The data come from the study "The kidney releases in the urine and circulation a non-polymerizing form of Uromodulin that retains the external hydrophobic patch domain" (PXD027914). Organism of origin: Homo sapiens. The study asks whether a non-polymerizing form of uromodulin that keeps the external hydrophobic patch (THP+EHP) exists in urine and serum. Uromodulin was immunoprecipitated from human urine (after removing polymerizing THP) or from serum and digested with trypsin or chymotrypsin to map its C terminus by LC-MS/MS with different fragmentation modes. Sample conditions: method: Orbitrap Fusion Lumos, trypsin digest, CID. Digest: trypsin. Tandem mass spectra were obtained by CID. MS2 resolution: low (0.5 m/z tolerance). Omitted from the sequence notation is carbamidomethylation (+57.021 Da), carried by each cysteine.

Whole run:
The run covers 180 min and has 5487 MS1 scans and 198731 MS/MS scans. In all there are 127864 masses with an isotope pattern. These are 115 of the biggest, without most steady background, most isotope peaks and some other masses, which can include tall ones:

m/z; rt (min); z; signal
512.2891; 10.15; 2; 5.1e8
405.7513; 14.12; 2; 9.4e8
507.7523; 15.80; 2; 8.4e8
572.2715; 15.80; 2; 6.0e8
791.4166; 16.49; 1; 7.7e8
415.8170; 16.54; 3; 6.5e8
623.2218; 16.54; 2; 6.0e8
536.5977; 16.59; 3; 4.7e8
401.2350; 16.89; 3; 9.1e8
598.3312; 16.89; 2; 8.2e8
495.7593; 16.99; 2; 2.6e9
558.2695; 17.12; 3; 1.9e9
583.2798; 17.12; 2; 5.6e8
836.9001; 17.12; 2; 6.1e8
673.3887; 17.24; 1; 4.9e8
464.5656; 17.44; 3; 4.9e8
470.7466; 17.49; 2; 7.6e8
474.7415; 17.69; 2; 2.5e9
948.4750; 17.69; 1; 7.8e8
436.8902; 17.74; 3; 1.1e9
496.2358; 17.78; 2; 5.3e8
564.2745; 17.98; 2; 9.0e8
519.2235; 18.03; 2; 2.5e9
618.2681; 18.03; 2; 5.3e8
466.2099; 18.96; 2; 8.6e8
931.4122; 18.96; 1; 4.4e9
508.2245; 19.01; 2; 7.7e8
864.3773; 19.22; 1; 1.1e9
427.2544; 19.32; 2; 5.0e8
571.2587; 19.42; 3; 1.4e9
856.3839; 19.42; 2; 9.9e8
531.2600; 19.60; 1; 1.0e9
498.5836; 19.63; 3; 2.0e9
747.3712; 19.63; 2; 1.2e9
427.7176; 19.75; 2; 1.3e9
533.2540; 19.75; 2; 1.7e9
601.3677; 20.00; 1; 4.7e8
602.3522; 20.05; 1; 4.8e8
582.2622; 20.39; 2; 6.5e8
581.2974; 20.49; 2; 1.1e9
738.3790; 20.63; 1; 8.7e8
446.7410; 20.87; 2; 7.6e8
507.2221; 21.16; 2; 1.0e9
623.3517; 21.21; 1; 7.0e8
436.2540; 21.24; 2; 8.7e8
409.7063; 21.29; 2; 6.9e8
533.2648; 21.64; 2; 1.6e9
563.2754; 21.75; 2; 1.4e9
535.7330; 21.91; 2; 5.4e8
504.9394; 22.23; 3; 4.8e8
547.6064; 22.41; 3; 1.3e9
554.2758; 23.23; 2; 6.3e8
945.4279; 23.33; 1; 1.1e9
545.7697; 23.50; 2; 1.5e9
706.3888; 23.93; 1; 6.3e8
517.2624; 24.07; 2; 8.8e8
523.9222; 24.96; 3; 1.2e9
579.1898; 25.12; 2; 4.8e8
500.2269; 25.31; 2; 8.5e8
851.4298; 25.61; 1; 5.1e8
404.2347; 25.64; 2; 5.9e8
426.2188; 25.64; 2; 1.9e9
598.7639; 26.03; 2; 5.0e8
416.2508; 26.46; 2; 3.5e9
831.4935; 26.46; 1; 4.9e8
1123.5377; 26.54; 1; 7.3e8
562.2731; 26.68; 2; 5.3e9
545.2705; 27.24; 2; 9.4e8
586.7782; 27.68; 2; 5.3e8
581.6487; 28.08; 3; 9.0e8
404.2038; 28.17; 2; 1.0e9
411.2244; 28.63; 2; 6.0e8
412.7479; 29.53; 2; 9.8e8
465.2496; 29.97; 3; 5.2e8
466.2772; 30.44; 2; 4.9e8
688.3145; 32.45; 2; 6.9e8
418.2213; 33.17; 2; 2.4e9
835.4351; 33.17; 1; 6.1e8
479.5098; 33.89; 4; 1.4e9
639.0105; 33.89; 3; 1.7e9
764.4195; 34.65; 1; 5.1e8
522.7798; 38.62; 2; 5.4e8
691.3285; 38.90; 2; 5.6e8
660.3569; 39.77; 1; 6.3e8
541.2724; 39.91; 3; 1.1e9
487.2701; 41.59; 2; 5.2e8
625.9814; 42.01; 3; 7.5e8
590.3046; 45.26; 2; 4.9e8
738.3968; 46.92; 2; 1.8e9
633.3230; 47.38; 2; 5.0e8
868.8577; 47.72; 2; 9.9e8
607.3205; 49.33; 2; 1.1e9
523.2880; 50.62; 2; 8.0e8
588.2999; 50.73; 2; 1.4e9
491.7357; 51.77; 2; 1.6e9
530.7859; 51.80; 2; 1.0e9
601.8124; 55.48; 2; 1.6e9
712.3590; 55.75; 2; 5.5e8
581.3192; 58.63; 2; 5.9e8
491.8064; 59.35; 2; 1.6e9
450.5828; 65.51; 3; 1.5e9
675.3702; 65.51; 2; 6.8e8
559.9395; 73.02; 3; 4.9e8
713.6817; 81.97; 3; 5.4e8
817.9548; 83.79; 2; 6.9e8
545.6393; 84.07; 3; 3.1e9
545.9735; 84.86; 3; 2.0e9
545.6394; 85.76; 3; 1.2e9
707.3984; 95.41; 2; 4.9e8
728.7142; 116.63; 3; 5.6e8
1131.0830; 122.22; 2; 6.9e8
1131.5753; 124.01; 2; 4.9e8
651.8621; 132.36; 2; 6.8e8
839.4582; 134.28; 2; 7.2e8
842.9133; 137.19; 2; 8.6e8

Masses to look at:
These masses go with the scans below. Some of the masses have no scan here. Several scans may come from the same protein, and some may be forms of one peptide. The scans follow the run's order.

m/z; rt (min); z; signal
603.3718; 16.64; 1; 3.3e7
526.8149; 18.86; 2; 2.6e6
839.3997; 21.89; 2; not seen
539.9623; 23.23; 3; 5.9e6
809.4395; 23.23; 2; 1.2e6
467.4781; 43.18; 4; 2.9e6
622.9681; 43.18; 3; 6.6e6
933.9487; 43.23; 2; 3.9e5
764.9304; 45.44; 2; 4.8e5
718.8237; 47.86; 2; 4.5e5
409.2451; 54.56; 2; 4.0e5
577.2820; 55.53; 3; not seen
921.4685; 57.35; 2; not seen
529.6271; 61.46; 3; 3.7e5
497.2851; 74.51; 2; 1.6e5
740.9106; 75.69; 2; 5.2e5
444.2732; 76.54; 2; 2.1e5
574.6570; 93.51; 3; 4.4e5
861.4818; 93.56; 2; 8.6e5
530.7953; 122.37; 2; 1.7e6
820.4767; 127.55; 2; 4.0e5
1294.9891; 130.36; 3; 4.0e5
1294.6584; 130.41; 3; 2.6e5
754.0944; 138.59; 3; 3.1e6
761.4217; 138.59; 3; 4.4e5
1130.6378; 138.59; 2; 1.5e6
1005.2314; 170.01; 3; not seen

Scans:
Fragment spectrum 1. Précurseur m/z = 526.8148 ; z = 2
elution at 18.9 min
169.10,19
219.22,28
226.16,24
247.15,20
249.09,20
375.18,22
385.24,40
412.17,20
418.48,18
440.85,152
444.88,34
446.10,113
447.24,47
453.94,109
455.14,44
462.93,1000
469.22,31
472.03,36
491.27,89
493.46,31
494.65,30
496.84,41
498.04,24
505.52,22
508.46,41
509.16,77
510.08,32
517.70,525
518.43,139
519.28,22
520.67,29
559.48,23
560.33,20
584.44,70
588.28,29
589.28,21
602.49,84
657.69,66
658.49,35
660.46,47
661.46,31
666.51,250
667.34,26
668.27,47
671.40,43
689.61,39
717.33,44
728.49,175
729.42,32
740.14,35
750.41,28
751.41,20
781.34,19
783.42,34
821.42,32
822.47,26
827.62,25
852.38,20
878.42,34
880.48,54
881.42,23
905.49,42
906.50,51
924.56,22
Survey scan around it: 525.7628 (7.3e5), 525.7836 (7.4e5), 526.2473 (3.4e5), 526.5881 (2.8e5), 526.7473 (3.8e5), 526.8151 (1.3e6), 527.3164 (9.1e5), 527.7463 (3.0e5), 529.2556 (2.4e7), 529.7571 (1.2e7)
Ion assignments: y5 at 584.44 | y6 at 671.40 | y7 at 728.49 | y8 at 827.62 | y9 at 924.56 | y9^2 at 462.93 | b3 at 226.16 | b9 at 750.41 | b10 at 878.42 | y9-H2O at 906.50 | y9-H2O^2 at 453.94 | p-H2O^2 at 517.70 | y7+i at 729.42
Putative peptide: GAPVGSPALKR
Posterior probability: 0.99
Not ruled out: n/a

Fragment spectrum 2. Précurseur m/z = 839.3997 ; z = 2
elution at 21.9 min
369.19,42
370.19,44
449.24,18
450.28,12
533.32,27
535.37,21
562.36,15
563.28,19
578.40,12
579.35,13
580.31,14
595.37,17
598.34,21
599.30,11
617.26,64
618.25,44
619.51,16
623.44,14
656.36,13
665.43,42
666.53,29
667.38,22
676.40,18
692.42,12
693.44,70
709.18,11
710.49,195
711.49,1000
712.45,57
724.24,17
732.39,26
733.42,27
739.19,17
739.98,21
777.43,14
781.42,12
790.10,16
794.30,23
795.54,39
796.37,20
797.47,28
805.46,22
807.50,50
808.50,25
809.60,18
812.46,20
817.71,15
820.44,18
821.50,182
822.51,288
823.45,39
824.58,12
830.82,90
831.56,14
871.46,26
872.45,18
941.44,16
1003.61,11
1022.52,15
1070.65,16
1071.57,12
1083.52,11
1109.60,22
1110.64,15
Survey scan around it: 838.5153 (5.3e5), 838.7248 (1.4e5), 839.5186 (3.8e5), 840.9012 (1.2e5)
Ion assignments: y6 at 710.49 | y7 at 807.50 | y10 at 1109.60 | b8 at 871.46 | y6-NH3 at 693.44 | y7+i at 808.50 | b8+i at 872.45 | y10+i at 1110.64
Putative peptide: VTACHSSQPN(deam)ATLYK
Posterior probability: 0.95
Not ruled out: n/a

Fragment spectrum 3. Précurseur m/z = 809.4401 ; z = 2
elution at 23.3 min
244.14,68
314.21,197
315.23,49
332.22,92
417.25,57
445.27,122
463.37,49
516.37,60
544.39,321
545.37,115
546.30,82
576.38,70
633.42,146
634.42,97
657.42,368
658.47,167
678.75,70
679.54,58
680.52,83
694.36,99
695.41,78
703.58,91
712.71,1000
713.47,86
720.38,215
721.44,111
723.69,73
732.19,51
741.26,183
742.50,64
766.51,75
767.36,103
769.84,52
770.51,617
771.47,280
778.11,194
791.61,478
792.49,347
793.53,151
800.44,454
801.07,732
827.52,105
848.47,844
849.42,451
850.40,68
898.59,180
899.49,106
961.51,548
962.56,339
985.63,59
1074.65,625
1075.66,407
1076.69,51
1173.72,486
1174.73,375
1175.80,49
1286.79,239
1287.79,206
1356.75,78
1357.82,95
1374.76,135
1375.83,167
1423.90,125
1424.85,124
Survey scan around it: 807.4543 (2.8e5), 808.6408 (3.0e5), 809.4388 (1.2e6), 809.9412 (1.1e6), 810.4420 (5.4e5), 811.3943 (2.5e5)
Ion assignments: y2 at 244.14 | y6 at 546.30 | y7 at 633.42 | y8 at 720.38 | y9 at 791.61 | y10 at 848.47 | y11 at 961.51 | y12 at 1074.65 | y13 at 1173.72 | y14 at 1286.79 | y15 at 1423.90 | y15^2 at 712.71 | y16^2 at 741.26 | b3 at 332.22 | b4 at 445.27 | b5 at 544.39 | b6 at 657.42 | b7 at 770.51 | b8 at 827.52 | b9 at 898.59 | b10 at 985.63 | b15 at 1374.76 | y15-H2O^2 at 703.58 | y16-H2O^2 at 732.19 | b3-H2O at 314.21 | b15-H2O at 1356.75 | a4 at 417.25 | a5 at 516.37 | p-H2O^2 at 800.44 | b5+i at 545.37 | b6+i at 658.47 | y8+i at 721.44 | b7+i at 771.47 | y10+i at 849.42 | b9+i at 899.49 | y11+i at 962.56 | y12+i at 1075.66 | y13+i at 1174.73 | y14+i at 1287.79 | y15+i at 1424.85
Putative peptide: HGHLVILGASSGSSAPK
Posterior probability: 0.99
Not ruled out: n/a

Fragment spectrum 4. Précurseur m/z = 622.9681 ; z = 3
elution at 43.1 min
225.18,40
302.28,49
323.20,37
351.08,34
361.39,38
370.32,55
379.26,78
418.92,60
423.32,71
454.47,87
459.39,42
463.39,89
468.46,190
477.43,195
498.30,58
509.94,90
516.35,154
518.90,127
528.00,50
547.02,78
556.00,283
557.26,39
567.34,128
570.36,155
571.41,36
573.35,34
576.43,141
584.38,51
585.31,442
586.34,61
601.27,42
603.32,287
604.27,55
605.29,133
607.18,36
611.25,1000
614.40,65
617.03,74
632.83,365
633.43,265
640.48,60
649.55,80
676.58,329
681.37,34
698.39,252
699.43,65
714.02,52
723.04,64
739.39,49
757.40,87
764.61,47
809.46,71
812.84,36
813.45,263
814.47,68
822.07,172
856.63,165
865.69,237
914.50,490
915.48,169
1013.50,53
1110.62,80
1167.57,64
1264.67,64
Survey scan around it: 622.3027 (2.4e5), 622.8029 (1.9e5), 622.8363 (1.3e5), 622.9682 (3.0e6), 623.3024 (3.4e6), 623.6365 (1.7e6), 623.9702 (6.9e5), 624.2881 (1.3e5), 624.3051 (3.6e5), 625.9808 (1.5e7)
Ion assignments: y3 at 423.32 | y4 at 570.36 | y5 at 698.39 | y6 at 813.45 | y7 at 914.50 | y8 at 1013.50 | y9 at 1110.62 | y9^2 at 556.00 | y10 at 1167.57 | y10^2 at 584.38 | y11 at 1264.67 | y11^2 at 632.83 | y12^2 at 676.58 | y15^2 at 822.07 | y16^2 at 865.69 | b2 at 225.18 | b5 at 516.35 | b6 at 603.32 | b6^2 at 302.28 | b8 at 757.40 | b10^2 at 477.43 | b11^2 at 528.00 | b13^2 at 649.55 | b14^2 at 723.04 | y5-NH3 at 681.37 | y16-H2O^2 at 856.63 | b8-H2O at 739.39 | b8-H2O^2 at 370.32 | b10-H2O^2 at 468.46 | b11-H2O^2 at 518.90 | b12-H2O^2 at 576.43 | b12^2 or b6-H2O at 585.31 | y4+i at 571.41 | b6+i at 604.27 | y5+i at 699.43 | y6+i at 814.47 | y7+i at 915.48
Putative peptide: HSGPHSPGPVTDQFTFR
Posterior probability: 0.99
Not ruled out: n/a

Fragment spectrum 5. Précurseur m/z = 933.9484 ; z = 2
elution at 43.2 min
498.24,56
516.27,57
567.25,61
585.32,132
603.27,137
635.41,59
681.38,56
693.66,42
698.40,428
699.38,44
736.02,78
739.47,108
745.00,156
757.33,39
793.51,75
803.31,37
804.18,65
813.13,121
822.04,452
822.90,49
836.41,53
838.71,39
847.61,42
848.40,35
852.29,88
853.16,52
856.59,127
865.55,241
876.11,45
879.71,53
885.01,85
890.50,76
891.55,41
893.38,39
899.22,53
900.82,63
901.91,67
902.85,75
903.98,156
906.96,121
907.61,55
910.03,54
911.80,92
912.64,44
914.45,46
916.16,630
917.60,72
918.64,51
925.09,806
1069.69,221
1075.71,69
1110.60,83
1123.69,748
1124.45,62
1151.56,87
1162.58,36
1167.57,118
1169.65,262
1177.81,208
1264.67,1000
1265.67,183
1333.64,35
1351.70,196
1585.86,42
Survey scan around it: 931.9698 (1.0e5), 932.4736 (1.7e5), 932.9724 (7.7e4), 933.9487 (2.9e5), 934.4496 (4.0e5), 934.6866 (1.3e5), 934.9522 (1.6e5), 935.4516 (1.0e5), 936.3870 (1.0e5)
Same neutral mass as scan 4, in a different charge state and at about the same time. The peaks in common include scan 4's b8, y5, y7, y9, y10, y11, y15^2 and y16^2.
Ion assignments: y5 at 698.40 | y7 at 914.45 | y9 at 1110.60 | y10 at 1167.57 | y11 at 1264.67 | y12 at 1351.70 | y13^2 at 745.00 | y14 at 1585.86 | y14^2 at 793.51 | y15^2 at 822.04 | y16^2 at 865.55 | b5 at 516.27 | b6 at 603.27 | b8 at 757.33 | b12 at 1169.65 | y5-NH3 at 681.38 | y12-H2O at 1333.64 | y15-H2O^2 at 813.13 | y16-H2O^2 at 856.59 | b5-H2O at 498.24 | b6-H2O at 585.32 | b8-H2O at 739.47 | b9-H2O at 836.41 | b12-H2O at 1151.56 | p-H2O^2 at 925.09 | y5+i at 699.38 | y11+i at 1265.67
Putative peptide: HSGPHSPGPVTDQFTFR
Posterior probability: 0.99
Not ruled out: n/a

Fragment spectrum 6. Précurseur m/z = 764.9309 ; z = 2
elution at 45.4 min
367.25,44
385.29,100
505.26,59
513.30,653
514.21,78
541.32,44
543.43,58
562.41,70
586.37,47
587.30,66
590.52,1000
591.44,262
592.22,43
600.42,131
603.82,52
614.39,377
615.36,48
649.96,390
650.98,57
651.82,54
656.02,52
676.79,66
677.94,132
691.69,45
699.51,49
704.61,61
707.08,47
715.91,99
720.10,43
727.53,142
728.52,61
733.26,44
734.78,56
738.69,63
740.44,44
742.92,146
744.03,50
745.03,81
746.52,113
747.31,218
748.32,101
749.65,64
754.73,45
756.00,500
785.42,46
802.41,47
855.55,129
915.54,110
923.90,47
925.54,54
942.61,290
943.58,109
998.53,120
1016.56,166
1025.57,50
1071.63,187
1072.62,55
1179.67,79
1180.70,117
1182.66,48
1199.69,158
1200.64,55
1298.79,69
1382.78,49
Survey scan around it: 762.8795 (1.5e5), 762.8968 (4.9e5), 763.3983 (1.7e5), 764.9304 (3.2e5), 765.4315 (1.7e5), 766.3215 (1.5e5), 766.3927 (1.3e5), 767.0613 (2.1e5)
Ion assignments: y4 at 513.30 | y5 at 614.39 | y6 at 727.53 | y7 at 855.55 | y8 at 942.61 | y9 at 1071.63 | y10 at 1199.69 | y10^2 at 600.42 | y11 at 1298.79 | y11^2 at 649.96 | y12^2 at 699.51 | b5 at 587.30 | b7 at 802.41 | b8 at 915.54 | b9 at 1016.56 | b12 at 1382.78 | y8-NH3 at 925.54 | y10-NH3 at 1182.66 | b7-NH3 at 785.42 | b9-H2O at 998.53 | p-H2O^2 at 756.00 | y4+i at 514.21 | y5+i at 615.36 | y6+i at 728.52 | y8+i at 943.58 | y9+i at 1072.62 | y10+i at 1200.64
Putative peptide: MVVQESQLTPLRK
Posterior probability: 0.99
Not ruled out: n/a

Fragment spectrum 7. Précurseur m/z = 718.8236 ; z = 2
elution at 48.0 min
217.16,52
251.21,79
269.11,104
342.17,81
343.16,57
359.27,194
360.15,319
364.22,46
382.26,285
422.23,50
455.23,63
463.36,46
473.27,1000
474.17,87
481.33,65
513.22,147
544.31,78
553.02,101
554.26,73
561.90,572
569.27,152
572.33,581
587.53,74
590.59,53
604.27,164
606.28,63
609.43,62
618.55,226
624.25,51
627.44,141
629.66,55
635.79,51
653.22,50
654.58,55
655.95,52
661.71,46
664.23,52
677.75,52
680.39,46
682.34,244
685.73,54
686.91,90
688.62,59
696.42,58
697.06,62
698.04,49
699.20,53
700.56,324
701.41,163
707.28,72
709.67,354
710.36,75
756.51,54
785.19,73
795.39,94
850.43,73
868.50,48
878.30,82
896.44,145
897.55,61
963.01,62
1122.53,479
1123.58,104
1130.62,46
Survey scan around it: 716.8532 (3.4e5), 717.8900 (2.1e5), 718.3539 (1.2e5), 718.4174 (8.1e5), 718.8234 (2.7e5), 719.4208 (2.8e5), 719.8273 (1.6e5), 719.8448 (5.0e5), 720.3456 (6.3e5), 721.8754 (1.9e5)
Ion assignments: y3 at 422.23 | y4 at 569.27 | y5 at 682.34 | y6 at 795.39 | y7 at 896.44 | y9 at 1122.53 | y9^2 at 561.90 | b9 at 868.50 | b11 at 1130.62 | y5-H2O at 664.23 | y9-H2O^2 at 553.02 | b7-H2O at 624.25 | b9-H2O at 850.43 | y8^2 or a6 at 513.22 | p-H2O^2 at 709.67 | y7+i at 897.55 | y9+i at 1123.58
Putative peptide: EGGAPETLLM(ox)DCK
Posterior probability: 0.99
Not ruled out: n/a

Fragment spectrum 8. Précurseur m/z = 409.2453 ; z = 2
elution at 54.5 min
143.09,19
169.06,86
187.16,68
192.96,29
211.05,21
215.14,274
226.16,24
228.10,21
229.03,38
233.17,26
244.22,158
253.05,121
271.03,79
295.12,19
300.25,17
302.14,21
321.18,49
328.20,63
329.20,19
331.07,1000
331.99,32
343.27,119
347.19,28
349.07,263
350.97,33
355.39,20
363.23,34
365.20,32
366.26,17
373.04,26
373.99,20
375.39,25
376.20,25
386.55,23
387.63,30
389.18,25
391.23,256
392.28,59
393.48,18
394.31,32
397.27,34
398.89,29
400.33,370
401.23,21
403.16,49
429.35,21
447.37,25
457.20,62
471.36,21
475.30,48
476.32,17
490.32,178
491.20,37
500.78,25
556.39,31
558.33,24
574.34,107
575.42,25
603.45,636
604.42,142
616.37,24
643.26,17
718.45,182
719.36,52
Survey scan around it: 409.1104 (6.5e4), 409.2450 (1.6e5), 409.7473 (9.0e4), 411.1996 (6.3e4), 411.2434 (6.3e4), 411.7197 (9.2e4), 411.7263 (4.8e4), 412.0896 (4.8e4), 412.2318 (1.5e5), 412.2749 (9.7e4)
Ion assignments: y2 at 244.22 | y3 at 343.27 | y4 at 490.32 | y5 at 603.45 | y6 at 718.45 | b2 at 215.14 | b3 at 328.20 | b4 at 475.30 | b5 at 574.34 | y2-H2O at 226.16 | b4-H2O at 457.20 | b5-H2O at 556.39 | a2 at 187.16 | a3 at 300.25 | p-H2O^2 at 400.33 | b4+i at 476.32 | y4+i at 491.20 | b5+i at 575.42 | y5+i at 604.42 | y6+i at 719.36
Putative peptide: VDLFVPK
Posterior probability: 0.99
Not ruled out: n/a

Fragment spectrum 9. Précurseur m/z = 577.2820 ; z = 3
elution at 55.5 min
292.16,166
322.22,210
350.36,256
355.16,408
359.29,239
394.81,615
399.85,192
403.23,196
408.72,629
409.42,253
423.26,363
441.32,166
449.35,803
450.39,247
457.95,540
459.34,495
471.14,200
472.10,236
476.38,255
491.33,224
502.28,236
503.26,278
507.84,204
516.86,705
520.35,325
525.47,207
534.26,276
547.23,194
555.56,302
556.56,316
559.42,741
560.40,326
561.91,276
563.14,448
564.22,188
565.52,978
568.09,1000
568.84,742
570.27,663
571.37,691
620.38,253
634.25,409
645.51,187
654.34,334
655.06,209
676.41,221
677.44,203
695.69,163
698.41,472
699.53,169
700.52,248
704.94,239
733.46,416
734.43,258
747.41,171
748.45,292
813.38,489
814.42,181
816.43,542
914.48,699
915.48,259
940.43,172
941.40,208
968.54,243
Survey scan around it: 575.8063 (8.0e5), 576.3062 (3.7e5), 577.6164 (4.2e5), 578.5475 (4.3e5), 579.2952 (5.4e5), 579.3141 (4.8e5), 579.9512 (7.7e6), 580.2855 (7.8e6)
Compared with scan 5, the neutral mass is about 137.06 Da lighter. The peaks in common include scan 5's y5 and y7. Shifted by that mass, divided by the ion's charge: scan 5's b8 to 620.38 (b7 here), y13^2 to 676.41 (y12^2 here).
Ion assignments: y2 at 322.22 | y3 at 423.26 | y4 at 570.27 | y5 at 698.41 | y6 at 813.38 | y7 at 914.48 | y12^2 at 676.41 | b7 at 620.38 | b8^2 at 359.29 | b9 at 816.43 | b9^2 at 408.72 | b10^2 at 459.34 | b11^2 at 516.86 | b13^2 at 654.34 | b14^2 at 704.94 | b9-H2O^2 at 399.85 | b13-H2O^2 at 645.51 | p-H2O^3 at 571.37 | y5+i at 699.53 | y6+i at 814.42 | y7+i at 915.48
Putative peptide: SGPHSPGPVTDQFTFR
Posterior probability: 0.99
Not ruled out: n/a

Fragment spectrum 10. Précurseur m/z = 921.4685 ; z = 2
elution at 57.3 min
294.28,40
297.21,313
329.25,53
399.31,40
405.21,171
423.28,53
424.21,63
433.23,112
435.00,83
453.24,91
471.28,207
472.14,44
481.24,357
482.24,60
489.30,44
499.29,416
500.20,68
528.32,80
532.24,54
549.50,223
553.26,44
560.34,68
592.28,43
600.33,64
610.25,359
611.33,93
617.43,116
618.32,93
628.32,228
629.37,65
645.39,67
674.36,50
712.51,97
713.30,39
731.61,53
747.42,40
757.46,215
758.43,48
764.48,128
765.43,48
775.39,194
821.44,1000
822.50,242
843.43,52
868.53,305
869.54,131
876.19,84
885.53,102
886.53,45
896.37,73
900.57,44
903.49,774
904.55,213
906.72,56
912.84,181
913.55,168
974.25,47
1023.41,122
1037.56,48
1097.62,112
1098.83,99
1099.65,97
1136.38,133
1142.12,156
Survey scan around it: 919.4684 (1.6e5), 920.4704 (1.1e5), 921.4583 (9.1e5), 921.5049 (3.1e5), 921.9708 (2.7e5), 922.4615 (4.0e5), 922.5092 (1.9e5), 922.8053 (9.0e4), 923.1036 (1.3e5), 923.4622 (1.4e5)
Ion assignments: y3 at 329.25 | y8 at 868.53 | y8^2 at 435.00 | y10 at 1097.62 | y10^2 at 549.50 | b9 at 974.25 | b14^2 at 757.46 | b5-H2O at 499.29 | a5 at 489.30 | b5-H2O+i at 500.20 | y8+i at 869.54
Putative peptide: CAVSVLDNDALAQRPGR
Posterior probability: 0.85
Not ruled out: n/a

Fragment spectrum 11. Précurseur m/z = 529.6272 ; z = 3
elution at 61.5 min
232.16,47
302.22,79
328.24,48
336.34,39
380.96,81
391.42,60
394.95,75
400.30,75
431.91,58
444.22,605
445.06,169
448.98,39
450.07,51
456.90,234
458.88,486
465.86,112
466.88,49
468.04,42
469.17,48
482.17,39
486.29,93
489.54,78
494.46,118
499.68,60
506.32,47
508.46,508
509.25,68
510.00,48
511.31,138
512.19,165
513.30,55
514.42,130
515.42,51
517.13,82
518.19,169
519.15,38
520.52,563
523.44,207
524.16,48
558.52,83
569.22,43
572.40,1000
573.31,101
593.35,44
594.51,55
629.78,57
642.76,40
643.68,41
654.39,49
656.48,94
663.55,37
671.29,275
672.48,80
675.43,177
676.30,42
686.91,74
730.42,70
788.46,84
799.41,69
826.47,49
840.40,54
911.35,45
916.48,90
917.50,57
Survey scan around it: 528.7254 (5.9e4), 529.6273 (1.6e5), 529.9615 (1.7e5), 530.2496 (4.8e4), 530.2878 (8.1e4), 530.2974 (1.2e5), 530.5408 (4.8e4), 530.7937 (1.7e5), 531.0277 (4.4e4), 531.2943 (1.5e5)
Ion assignments: y4 at 444.22 | y6 at 671.29 | y7 at 799.41 | y7^2 at 400.30 | y8^2 at 456.90 | y9^2 at 506.32 | b4^2 at 232.16 | b6 at 675.43 | b7 at 788.46 | b8 at 916.48 | b8^2 at 458.88 | b9^2 at 508.46 | b10^2 or y5 at 572.40 | y4+i at 445.06 | y6+i at 672.48 | b6+i at 676.30 | b8+i at 917.50
Putative peptide: PLHDLVLQVQPGDR
Posterior probability: 0.99
Not ruled out: n/a

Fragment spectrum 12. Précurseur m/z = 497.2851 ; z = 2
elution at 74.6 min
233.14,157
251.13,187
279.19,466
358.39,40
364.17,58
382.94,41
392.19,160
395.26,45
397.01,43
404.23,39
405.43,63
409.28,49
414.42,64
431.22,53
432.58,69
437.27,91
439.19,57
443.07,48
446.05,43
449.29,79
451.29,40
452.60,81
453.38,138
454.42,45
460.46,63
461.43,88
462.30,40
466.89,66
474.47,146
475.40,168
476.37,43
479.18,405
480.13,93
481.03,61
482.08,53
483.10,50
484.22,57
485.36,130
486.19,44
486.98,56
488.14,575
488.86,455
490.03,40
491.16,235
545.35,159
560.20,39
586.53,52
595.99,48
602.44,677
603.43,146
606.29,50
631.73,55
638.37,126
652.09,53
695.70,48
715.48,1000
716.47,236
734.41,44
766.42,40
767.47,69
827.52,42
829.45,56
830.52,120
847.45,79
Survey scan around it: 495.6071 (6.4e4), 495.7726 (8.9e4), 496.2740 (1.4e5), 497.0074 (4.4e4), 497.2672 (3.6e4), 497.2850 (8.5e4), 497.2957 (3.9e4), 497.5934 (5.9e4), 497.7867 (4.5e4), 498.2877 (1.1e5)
Ion assignments: y4 at 474.47 | y5 at 545.35 | y6 at 602.44 | y7 at 715.48 | y8 at 830.52 | b2 at 279.19 | b3 at 392.19 | b4 at 449.29 | b7 at 734.41 | b8 at 847.45 | b4-H2O at 431.22 | b8-H2O at 829.45 | a2 at 251.13 | a3 at 364.17 | p-H2O^2 at 488.14 | y6+i at 603.43 | y7+i at 716.47
Putative peptide: YDLGATLLK
Posterior probability: 0.99
Not ruled out: n/a

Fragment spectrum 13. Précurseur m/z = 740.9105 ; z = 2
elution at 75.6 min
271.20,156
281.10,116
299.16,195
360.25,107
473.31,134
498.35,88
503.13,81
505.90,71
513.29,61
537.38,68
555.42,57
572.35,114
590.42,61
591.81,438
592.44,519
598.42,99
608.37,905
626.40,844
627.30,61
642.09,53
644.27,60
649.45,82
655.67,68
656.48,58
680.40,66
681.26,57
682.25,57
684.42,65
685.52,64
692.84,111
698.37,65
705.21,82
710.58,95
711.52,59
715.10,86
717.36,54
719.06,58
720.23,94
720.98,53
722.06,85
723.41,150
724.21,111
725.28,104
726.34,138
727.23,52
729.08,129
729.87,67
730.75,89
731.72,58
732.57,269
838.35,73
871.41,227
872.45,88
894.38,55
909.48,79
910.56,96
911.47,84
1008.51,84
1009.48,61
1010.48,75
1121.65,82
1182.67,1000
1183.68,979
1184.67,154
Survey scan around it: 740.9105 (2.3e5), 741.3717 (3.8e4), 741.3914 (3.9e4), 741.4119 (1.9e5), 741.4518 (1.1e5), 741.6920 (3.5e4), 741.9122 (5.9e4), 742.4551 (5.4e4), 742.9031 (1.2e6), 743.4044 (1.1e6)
Ion assignments: y3 at 360.25 | y4 at 473.31 | y5 at 572.35 | y11 at 1182.67 | y11^2 at 591.81 | b4 at 299.16 | b10 at 909.48 | b11 at 1008.51 | b12 at 1121.65 | y5-NH3 at 555.42 | b4-H2O at 281.10 | a4 or y2-H2O at 271.20 | b11+i at 1009.48
Putative peptide: AAGVPAEEAIVLANR
Posterior probability: 0.99
Not ruled out: n/a

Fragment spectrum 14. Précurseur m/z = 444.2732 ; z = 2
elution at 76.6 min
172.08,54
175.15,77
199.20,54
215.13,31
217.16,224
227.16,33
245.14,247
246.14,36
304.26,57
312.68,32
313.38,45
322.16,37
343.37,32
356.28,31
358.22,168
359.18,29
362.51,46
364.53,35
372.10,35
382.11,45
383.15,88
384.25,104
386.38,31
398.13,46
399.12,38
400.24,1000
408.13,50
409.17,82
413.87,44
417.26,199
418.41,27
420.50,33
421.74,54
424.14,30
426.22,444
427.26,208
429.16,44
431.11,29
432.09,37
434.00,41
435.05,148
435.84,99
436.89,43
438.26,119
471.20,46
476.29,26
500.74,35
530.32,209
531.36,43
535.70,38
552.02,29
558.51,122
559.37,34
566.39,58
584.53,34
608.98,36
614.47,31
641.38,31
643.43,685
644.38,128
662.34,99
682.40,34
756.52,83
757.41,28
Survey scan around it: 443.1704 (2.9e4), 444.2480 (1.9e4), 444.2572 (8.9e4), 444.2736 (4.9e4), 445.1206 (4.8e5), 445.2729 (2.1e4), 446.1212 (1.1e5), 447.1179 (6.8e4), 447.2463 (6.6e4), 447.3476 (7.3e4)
Ion assignments: y1 at 175.15 | y2 at 304.26 | y3 at 417.26 | y4 at 530.32 | y5 at 643.43 | y6 at 756.52 | b2 at 245.14 | b3 at 358.22 | b5 at 584.53 | y3-NH3 at 400.24 | b2-H2O at 227.16 | b5-H2O at 566.39 | a2 at 217.16 | b3+i at 359.18 | y3+i at 418.41 | y4+i at 531.36 | y5+i at 644.38 | y6+i at 757.41
Putative peptide: MLLILER
Posterior probability: 0.99
Not ruled out: n/a

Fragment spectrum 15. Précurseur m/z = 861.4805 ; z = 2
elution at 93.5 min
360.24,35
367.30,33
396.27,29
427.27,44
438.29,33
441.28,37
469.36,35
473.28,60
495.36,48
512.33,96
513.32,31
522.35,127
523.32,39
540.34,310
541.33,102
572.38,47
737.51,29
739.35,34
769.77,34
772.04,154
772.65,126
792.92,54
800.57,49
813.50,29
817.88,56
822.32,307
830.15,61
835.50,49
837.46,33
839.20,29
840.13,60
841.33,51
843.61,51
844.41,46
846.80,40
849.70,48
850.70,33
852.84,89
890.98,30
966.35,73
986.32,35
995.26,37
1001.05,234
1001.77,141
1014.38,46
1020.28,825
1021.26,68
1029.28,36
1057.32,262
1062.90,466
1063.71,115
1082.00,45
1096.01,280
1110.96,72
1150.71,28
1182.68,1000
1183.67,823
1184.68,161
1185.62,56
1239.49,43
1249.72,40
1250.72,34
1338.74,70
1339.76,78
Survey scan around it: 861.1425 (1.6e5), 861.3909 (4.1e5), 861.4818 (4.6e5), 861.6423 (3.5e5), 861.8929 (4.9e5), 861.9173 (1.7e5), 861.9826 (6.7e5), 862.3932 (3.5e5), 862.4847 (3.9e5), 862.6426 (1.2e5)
Relative to scan 13, this peptide measures about 241.14 Da heavier. Recurring here: that scan's y3, y4, y5 and y11. Shifted by that mass: that scan's b4 to 540.34 (b7 here), b10 to 1150.71 (b13 here), b11 to 1249.72 (b14 here).
Ion assignments: y3 at 360.24 | y4 at 473.28 | y5 at 572.38 | y11 at 1182.68 | y13 at 1338.74 | b6 at 441.28 | b7 at 540.34 | b10 at 837.46 | b13 at 1150.71 | b14 at 1249.72 | b7-H2O at 522.35 | a7 at 512.33 | b7-H2O+i at 523.32 | b7+i at 541.33 | y11+i at 1183.67 | b14+i at 1250.72
Putative peptide: LAGAAGVPAEEAIVLANR
Posterior probability: 0.99
Not ruled out: n/a

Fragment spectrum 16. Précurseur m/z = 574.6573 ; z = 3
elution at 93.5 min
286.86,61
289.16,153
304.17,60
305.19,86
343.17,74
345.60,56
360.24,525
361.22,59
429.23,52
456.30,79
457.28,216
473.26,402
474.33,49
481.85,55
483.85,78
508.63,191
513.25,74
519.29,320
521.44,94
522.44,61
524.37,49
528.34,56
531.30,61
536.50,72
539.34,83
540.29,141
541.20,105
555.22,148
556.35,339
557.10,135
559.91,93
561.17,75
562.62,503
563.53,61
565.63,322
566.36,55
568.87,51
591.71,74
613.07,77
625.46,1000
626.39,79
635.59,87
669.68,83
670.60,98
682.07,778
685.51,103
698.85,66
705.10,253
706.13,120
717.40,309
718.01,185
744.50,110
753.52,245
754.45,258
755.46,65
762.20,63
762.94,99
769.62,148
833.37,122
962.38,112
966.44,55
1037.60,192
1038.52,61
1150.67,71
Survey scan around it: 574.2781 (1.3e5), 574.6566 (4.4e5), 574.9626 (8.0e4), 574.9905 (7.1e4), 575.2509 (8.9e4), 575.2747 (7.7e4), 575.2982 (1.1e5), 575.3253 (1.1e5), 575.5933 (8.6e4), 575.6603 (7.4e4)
Same neutral mass as scan 15, at another charge and at about the same time. Recurring here: that scan's b7, b13, y3 and y4.
Ion assignments: y2 at 289.16 | y3 at 360.24 | y4 at 473.26 | y5^2 at 286.86 | y6 at 685.51 | y13^2 at 669.68 | y16^2 at 769.62 | b7 at 540.29 | b11 at 966.44 | b11^2 at 483.85 | b12 at 1037.60 | b12^2 at 519.29 | b13 at 1150.67 | b14^2 at 625.46 | b15^2 at 682.07 | b16^2 at 717.40 | y4-NH3 at 456.30 | y3+i at 361.22 | y4+i at 474.33 | b12+i at 1038.52
Putative peptide: LAGAAGVPAEEAIVLANR
Posterior probability: 0.99
Not ruled out: n/a

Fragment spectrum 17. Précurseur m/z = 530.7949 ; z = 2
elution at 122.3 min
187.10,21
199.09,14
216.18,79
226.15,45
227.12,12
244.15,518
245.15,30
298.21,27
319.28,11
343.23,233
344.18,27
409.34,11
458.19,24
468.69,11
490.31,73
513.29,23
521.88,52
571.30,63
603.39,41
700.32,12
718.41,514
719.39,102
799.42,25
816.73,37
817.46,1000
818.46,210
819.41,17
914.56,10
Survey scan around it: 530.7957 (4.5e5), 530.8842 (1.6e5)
Against scan 8, this peptide measures about 243.10 Da heavier. The peaks in common include that scan's y4, y5 and y6. Shifted by that mass: that scan's b2 to 458.19 (b4 here), b3 to 571.30 (b5 here).
Ion assignments: y4 at 490.31 | y5 at 603.39 | y6 at 718.41 | y7 at 817.46 | b4 at 458.19 | b5 at 571.30 | b8 at 914.56 | a2 at 216.18 | y2 or b2 at 244.15 | b3 or y3 at 343.23 | p-H2O^2 at 521.88 | y6+i at 719.39 | y7+i at 818.46
Putative peptide: GWVDLFVPK
Posterior probability: 0.99
Not ruled out: n/a

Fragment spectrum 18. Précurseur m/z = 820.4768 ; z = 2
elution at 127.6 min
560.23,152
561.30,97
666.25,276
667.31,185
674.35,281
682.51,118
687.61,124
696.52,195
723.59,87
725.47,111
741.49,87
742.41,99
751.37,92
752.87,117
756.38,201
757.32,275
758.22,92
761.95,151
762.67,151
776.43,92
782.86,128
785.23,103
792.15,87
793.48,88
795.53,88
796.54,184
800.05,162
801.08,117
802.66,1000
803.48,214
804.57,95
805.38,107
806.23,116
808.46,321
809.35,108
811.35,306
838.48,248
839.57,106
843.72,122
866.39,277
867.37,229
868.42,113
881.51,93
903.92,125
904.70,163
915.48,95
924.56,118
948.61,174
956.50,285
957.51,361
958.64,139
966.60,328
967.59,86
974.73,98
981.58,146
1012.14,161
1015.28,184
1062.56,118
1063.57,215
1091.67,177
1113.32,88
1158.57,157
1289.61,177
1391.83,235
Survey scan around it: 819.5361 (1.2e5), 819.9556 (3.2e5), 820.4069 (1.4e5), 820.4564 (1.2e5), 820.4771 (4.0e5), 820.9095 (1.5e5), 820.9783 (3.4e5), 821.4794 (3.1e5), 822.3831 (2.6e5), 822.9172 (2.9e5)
Ion assignments: y6 at 674.35 | y7 at 802.66 | y8 at 915.48 | y10 at 1158.57 | b7 at 725.47 | b8 at 838.48 | b9 at 966.60 | b10 at 1063.57 | b13 at 1391.83 | y5-NH3 at 560.23 | b9-H2O at 948.61 | p-H2O^2 at 811.35 | y7+i at 803.48 | b8+i at 839.57 | b9+i at 967.59
Putative peptide: VVGLIQDLKPNTIMV
Posterior probability: 0.99
Not ruled out: n/a

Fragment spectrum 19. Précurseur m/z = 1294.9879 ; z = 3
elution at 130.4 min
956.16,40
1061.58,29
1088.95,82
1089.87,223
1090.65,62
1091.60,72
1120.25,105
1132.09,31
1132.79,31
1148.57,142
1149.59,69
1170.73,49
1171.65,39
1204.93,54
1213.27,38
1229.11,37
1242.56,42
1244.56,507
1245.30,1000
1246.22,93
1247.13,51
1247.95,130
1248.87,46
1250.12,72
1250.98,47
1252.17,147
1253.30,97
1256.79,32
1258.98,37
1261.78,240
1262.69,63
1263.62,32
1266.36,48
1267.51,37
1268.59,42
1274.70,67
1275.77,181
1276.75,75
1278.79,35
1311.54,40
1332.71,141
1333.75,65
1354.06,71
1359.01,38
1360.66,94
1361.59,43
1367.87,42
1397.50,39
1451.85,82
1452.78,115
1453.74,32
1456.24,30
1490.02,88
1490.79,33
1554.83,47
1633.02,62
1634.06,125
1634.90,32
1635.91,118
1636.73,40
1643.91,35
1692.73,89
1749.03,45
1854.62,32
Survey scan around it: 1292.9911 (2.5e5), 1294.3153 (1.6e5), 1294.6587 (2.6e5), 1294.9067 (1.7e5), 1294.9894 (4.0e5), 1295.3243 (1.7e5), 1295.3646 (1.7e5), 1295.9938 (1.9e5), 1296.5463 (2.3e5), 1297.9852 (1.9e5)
Ion assignments: y10 at 1148.57 | y12 at 1360.66 | y21^2 at 1091.60 | y22^2 at 1120.25 | y23^2 at 1170.73 | y25^2 at 1275.77 | y27^2 at 1397.50 | y29^2 at 1490.02 | y31^2 at 1635.91 | y32^2 at 1692.73 | y33^2 at 1749.03 | b12 at 1332.71 | b15 at 1643.91 | b27^2 at 1367.87 | b36^2 at 1854.62 | y11-NH3 at 1244.56 | b25^2 or y11 at 1261.78 | y10+i at 1149.59 | b12+i at 1333.75 | y12+i at 1361.59
Putative peptide: NTGLILYEGQSRPLTGPAGSGPQNLVISDEDDLEAVR with an M+1 precursor
Posterior probability: 0.15
Not ruled out: NTGLILYEGQSRPLTGPAGSGPQN(deam)LVISDEDDLEAVR, 0.05; NTGLILYEGQ(deam)SRPLTGPAGSGPQNLVISDEDDLEAVR, 0.05

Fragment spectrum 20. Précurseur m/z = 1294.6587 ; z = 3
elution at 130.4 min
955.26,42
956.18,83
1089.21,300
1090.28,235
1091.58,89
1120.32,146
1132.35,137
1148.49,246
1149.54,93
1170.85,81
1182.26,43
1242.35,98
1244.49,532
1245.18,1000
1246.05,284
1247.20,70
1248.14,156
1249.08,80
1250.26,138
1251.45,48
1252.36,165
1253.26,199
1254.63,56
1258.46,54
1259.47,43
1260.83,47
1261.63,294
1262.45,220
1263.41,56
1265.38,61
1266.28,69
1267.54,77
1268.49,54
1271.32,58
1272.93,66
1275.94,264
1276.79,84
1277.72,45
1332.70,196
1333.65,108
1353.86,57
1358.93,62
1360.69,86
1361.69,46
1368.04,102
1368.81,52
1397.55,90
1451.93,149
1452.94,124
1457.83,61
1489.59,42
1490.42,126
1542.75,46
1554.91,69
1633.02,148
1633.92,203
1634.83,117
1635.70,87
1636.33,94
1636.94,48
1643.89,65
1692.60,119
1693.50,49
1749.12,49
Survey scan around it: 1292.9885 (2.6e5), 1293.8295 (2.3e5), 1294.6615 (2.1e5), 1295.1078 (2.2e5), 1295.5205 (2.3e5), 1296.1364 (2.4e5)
Ion assignments: y10 at 1148.49 | y11 at 1261.63 | y12 at 1360.69 | y21^2 at 1091.58 | y22^2 at 1120.32 | y23^2 at 1170.85 | y25^2 at 1275.94 | y26^2 at 1353.86 | y27^2 at 1397.55 | y32^2 at 1692.60 | y33^2 at 1749.12 | b12 at 1332.70 | b14 at 1542.75 | b15 at 1643.89 | b27^2 at 1368.04 | y11-NH3 at 1244.49 | y10+i at 1149.54 | y11+i at 1262.45 | b12+i at 1333.65 | y12+i at 1361.69
Putative peptide: NTGLILYEGQSRPLTGPAGSGPQNLVISDEDDLEAVR
Posterior probability: 0.90
Not ruled out: n/a

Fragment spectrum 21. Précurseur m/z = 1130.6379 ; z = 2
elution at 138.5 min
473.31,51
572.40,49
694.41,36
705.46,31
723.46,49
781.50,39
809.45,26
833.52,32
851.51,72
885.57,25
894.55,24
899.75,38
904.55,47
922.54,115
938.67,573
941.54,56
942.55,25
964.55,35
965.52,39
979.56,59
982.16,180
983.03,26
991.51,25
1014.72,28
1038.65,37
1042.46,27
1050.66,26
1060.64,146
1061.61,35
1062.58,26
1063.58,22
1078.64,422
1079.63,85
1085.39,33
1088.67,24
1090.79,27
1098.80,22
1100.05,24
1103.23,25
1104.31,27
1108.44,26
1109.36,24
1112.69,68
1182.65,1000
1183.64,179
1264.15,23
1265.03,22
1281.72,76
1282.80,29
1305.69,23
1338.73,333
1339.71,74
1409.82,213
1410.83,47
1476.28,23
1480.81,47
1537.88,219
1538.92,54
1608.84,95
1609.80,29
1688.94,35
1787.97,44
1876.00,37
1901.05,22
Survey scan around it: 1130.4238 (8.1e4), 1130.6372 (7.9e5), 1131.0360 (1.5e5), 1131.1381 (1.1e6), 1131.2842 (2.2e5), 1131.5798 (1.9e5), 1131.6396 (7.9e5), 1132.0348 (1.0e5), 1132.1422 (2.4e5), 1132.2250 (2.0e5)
Against scan 16, the neutral mass is about 538.31 Da heavier. Recurring here: scan 16's y4. Moved by the same mass, divided by the ion's charge: scan 16's b7 to 1078.64 (b13 here), b13 to 1688.94 (b19 here), y13^2 to 938.67 (y20^2 here), y16^2 to 1038.65 (y22^2 here).
Ion assignments: y4 at 473.31 | y5 at 572.40 | y8 at 885.57 | y11 at 1182.65 | y12 at 1281.72 | y13 at 1338.73 | y14 at 1409.82 | y15 at 1480.81 | y16 at 1537.88 | y17 at 1608.84 | y20 at 1876.00 | y20^2 at 938.67 | y21^2 at 982.16 | y22^2 at 1038.65 | b8 at 723.46 | b10 at 851.51 | b11 at 922.54 | b12 at 979.56 | b13 at 1078.64 | b19 at 1688.94 | b20 at 1787.97 | b21 at 1901.05 | b8-H2O at 705.46 | b10-H2O at 833.52 | b11-H2O at 904.55 | b13-H2O at 1060.64 | a11 at 894.55 | a13 at 1050.66 | b13+i at 1079.63 | y11+i at 1183.64 | y12+i at 1282.80 | y13+i at 1339.71 | y14+i at 1410.83 | y16+i at 1538.92 | y17+i at 1609.80
Putative peptide: ALLSPGLAGAAGVPAEEAIVLANR
Posterior probability: 0.99
Not ruled out: n/a

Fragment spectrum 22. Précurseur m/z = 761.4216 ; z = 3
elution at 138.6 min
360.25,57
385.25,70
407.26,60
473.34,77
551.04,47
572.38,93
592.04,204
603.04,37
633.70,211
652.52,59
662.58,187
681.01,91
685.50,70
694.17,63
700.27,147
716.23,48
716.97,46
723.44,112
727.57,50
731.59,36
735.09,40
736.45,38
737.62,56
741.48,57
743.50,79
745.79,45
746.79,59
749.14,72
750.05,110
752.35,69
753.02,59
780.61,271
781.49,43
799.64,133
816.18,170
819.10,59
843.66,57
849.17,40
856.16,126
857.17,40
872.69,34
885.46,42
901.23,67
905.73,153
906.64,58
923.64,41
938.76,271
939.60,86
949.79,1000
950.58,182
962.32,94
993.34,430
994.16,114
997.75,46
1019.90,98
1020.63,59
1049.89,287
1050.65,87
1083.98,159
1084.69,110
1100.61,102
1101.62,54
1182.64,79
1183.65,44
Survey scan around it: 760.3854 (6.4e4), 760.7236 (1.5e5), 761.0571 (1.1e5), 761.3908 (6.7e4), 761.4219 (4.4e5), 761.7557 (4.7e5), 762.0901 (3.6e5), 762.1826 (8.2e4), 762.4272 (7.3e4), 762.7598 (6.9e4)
Ion assignments: none
Putative peptide: unassigned

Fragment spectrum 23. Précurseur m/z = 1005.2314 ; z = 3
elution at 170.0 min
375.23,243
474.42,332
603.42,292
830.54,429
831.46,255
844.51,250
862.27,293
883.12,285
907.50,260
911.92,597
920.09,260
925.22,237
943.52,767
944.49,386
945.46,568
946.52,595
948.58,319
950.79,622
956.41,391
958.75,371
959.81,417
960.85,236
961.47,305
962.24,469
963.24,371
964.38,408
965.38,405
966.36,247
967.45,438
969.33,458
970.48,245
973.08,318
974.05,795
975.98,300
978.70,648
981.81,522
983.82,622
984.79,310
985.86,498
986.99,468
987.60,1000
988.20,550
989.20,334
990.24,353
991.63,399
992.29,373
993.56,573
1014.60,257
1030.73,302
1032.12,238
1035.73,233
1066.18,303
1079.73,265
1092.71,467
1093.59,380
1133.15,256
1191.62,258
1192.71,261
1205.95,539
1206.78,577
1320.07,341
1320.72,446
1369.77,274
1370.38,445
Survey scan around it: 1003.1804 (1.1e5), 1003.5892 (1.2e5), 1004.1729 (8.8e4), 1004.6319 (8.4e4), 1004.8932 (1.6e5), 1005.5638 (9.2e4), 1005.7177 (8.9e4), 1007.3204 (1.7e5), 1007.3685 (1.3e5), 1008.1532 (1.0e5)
Ion assignments: y3 at 375.23 | y4 at 474.42 | y5 at 603.42 | y7 at 844.51 | y8 at 945.46 | y9 at 1092.71 | y18^2 at 1035.73 | b9 at 830.54 | b10 at 943.52 | b17^2 at 862.27 | b18^2 at 911.92 | b19^2 at 961.47 | b23^2 at 1205.95 | b25^2 at 1320.07 | y20-H2O^2 or y20-NH3^2 at 1133.15 | y10 or y21^2 at 1191.62 | b9+i at 831.46 | b10+i at 944.49 | y9+i at 1093.59
Putative peptide: YDAPGGAVVLPLVLEVEVVFTQLEVVTR with an M+1 precursor
Posterior probability: 0.85
Not ruled out: n/a

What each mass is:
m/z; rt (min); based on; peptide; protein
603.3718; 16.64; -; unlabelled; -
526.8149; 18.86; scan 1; GAPVGSPALKR; FREM2
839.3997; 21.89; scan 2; VTACHSSQPN(deam)ATLYK; SERPINA7
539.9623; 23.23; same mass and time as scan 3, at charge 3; HGHLVILGASSGSSAPK; FREM2
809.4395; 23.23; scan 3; HGHLVILGASSGSSAPK; FREM2
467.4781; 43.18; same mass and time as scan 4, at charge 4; HSGPHSPGPVTDQFTFR; FREM2
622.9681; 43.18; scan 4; HSGPHSPGPVTDQFTFR; FREM2
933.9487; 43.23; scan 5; HSGPHSPGPVTDQFTFR; FREM2
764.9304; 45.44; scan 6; MVVQESQLTPLRK; FREM2
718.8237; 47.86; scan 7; EGGAPETLLM(ox)DCK; FREM2
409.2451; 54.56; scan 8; VDLFVPK; SERPINA7
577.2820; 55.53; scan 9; SGPHSPGPVTDQFTFR; FREM2
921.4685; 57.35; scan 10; CAVSVLDNDALAQRPGR; FREM2
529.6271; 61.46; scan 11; PLHDLVLQVQPGDR; FREM2
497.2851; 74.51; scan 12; YDLGATLLK; SERPINA7
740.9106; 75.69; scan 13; AAGVPAEEAIVLANR; FREM2
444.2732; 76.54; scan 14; MLLILER; SERPINA7
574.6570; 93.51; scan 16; LAGAAGVPAEEAIVLANR; FREM2
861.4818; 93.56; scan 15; LAGAAGVPAEEAIVLANR; FREM2
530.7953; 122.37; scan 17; GWVDLFVPK; SERPINA7
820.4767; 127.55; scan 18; VVGLIQDLKPNTIMV; SERPINA7
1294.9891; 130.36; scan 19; NTGLILYEGQSRPLTGPAGSGPQNLVISDEDDLEAVR with an M+1 precursor (only a guess); FREM2, if the peptide is right
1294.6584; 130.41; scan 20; NTGLILYEGQSRPLTGPAGSGPQNLVISDEDDLEAVR; FREM2
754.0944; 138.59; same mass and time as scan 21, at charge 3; ALLSPGLAGAAGVPAEEAIVLANR; FREM2
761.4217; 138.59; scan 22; unlabelled; -
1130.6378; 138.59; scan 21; ALLSPGLAGAAGVPAEEAIVLANR; FREM2
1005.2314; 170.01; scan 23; YDAPGGAVVLPLVLEVEVVFTQLEVVTR with an M+1 precursor; FREM2

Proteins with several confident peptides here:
- Scans 1, 3, 4, 5, 6, 7, 9, 10, 11, 13, 15, 16, 20, 21 and 23: 13 peptides of FRAS1-related extracellular matrix protein 2 (FREM2, Q5SZK8). These scans cover residues 54-77, 91-121, 157-184, 245-257, 290-300, 444-480, 489-505, 657-673 and 711-723 of its 3169 residues. Scan 19 may belong here too.
- Scans 2, 8, 12, 14, 17 and 18: 6 peptides of Thyroxine-binding globulin (SERPINA7, P05543). These scans cover residues 27-41, 185-199, 299-307, 314-322 and 392-398 of its 415 residues.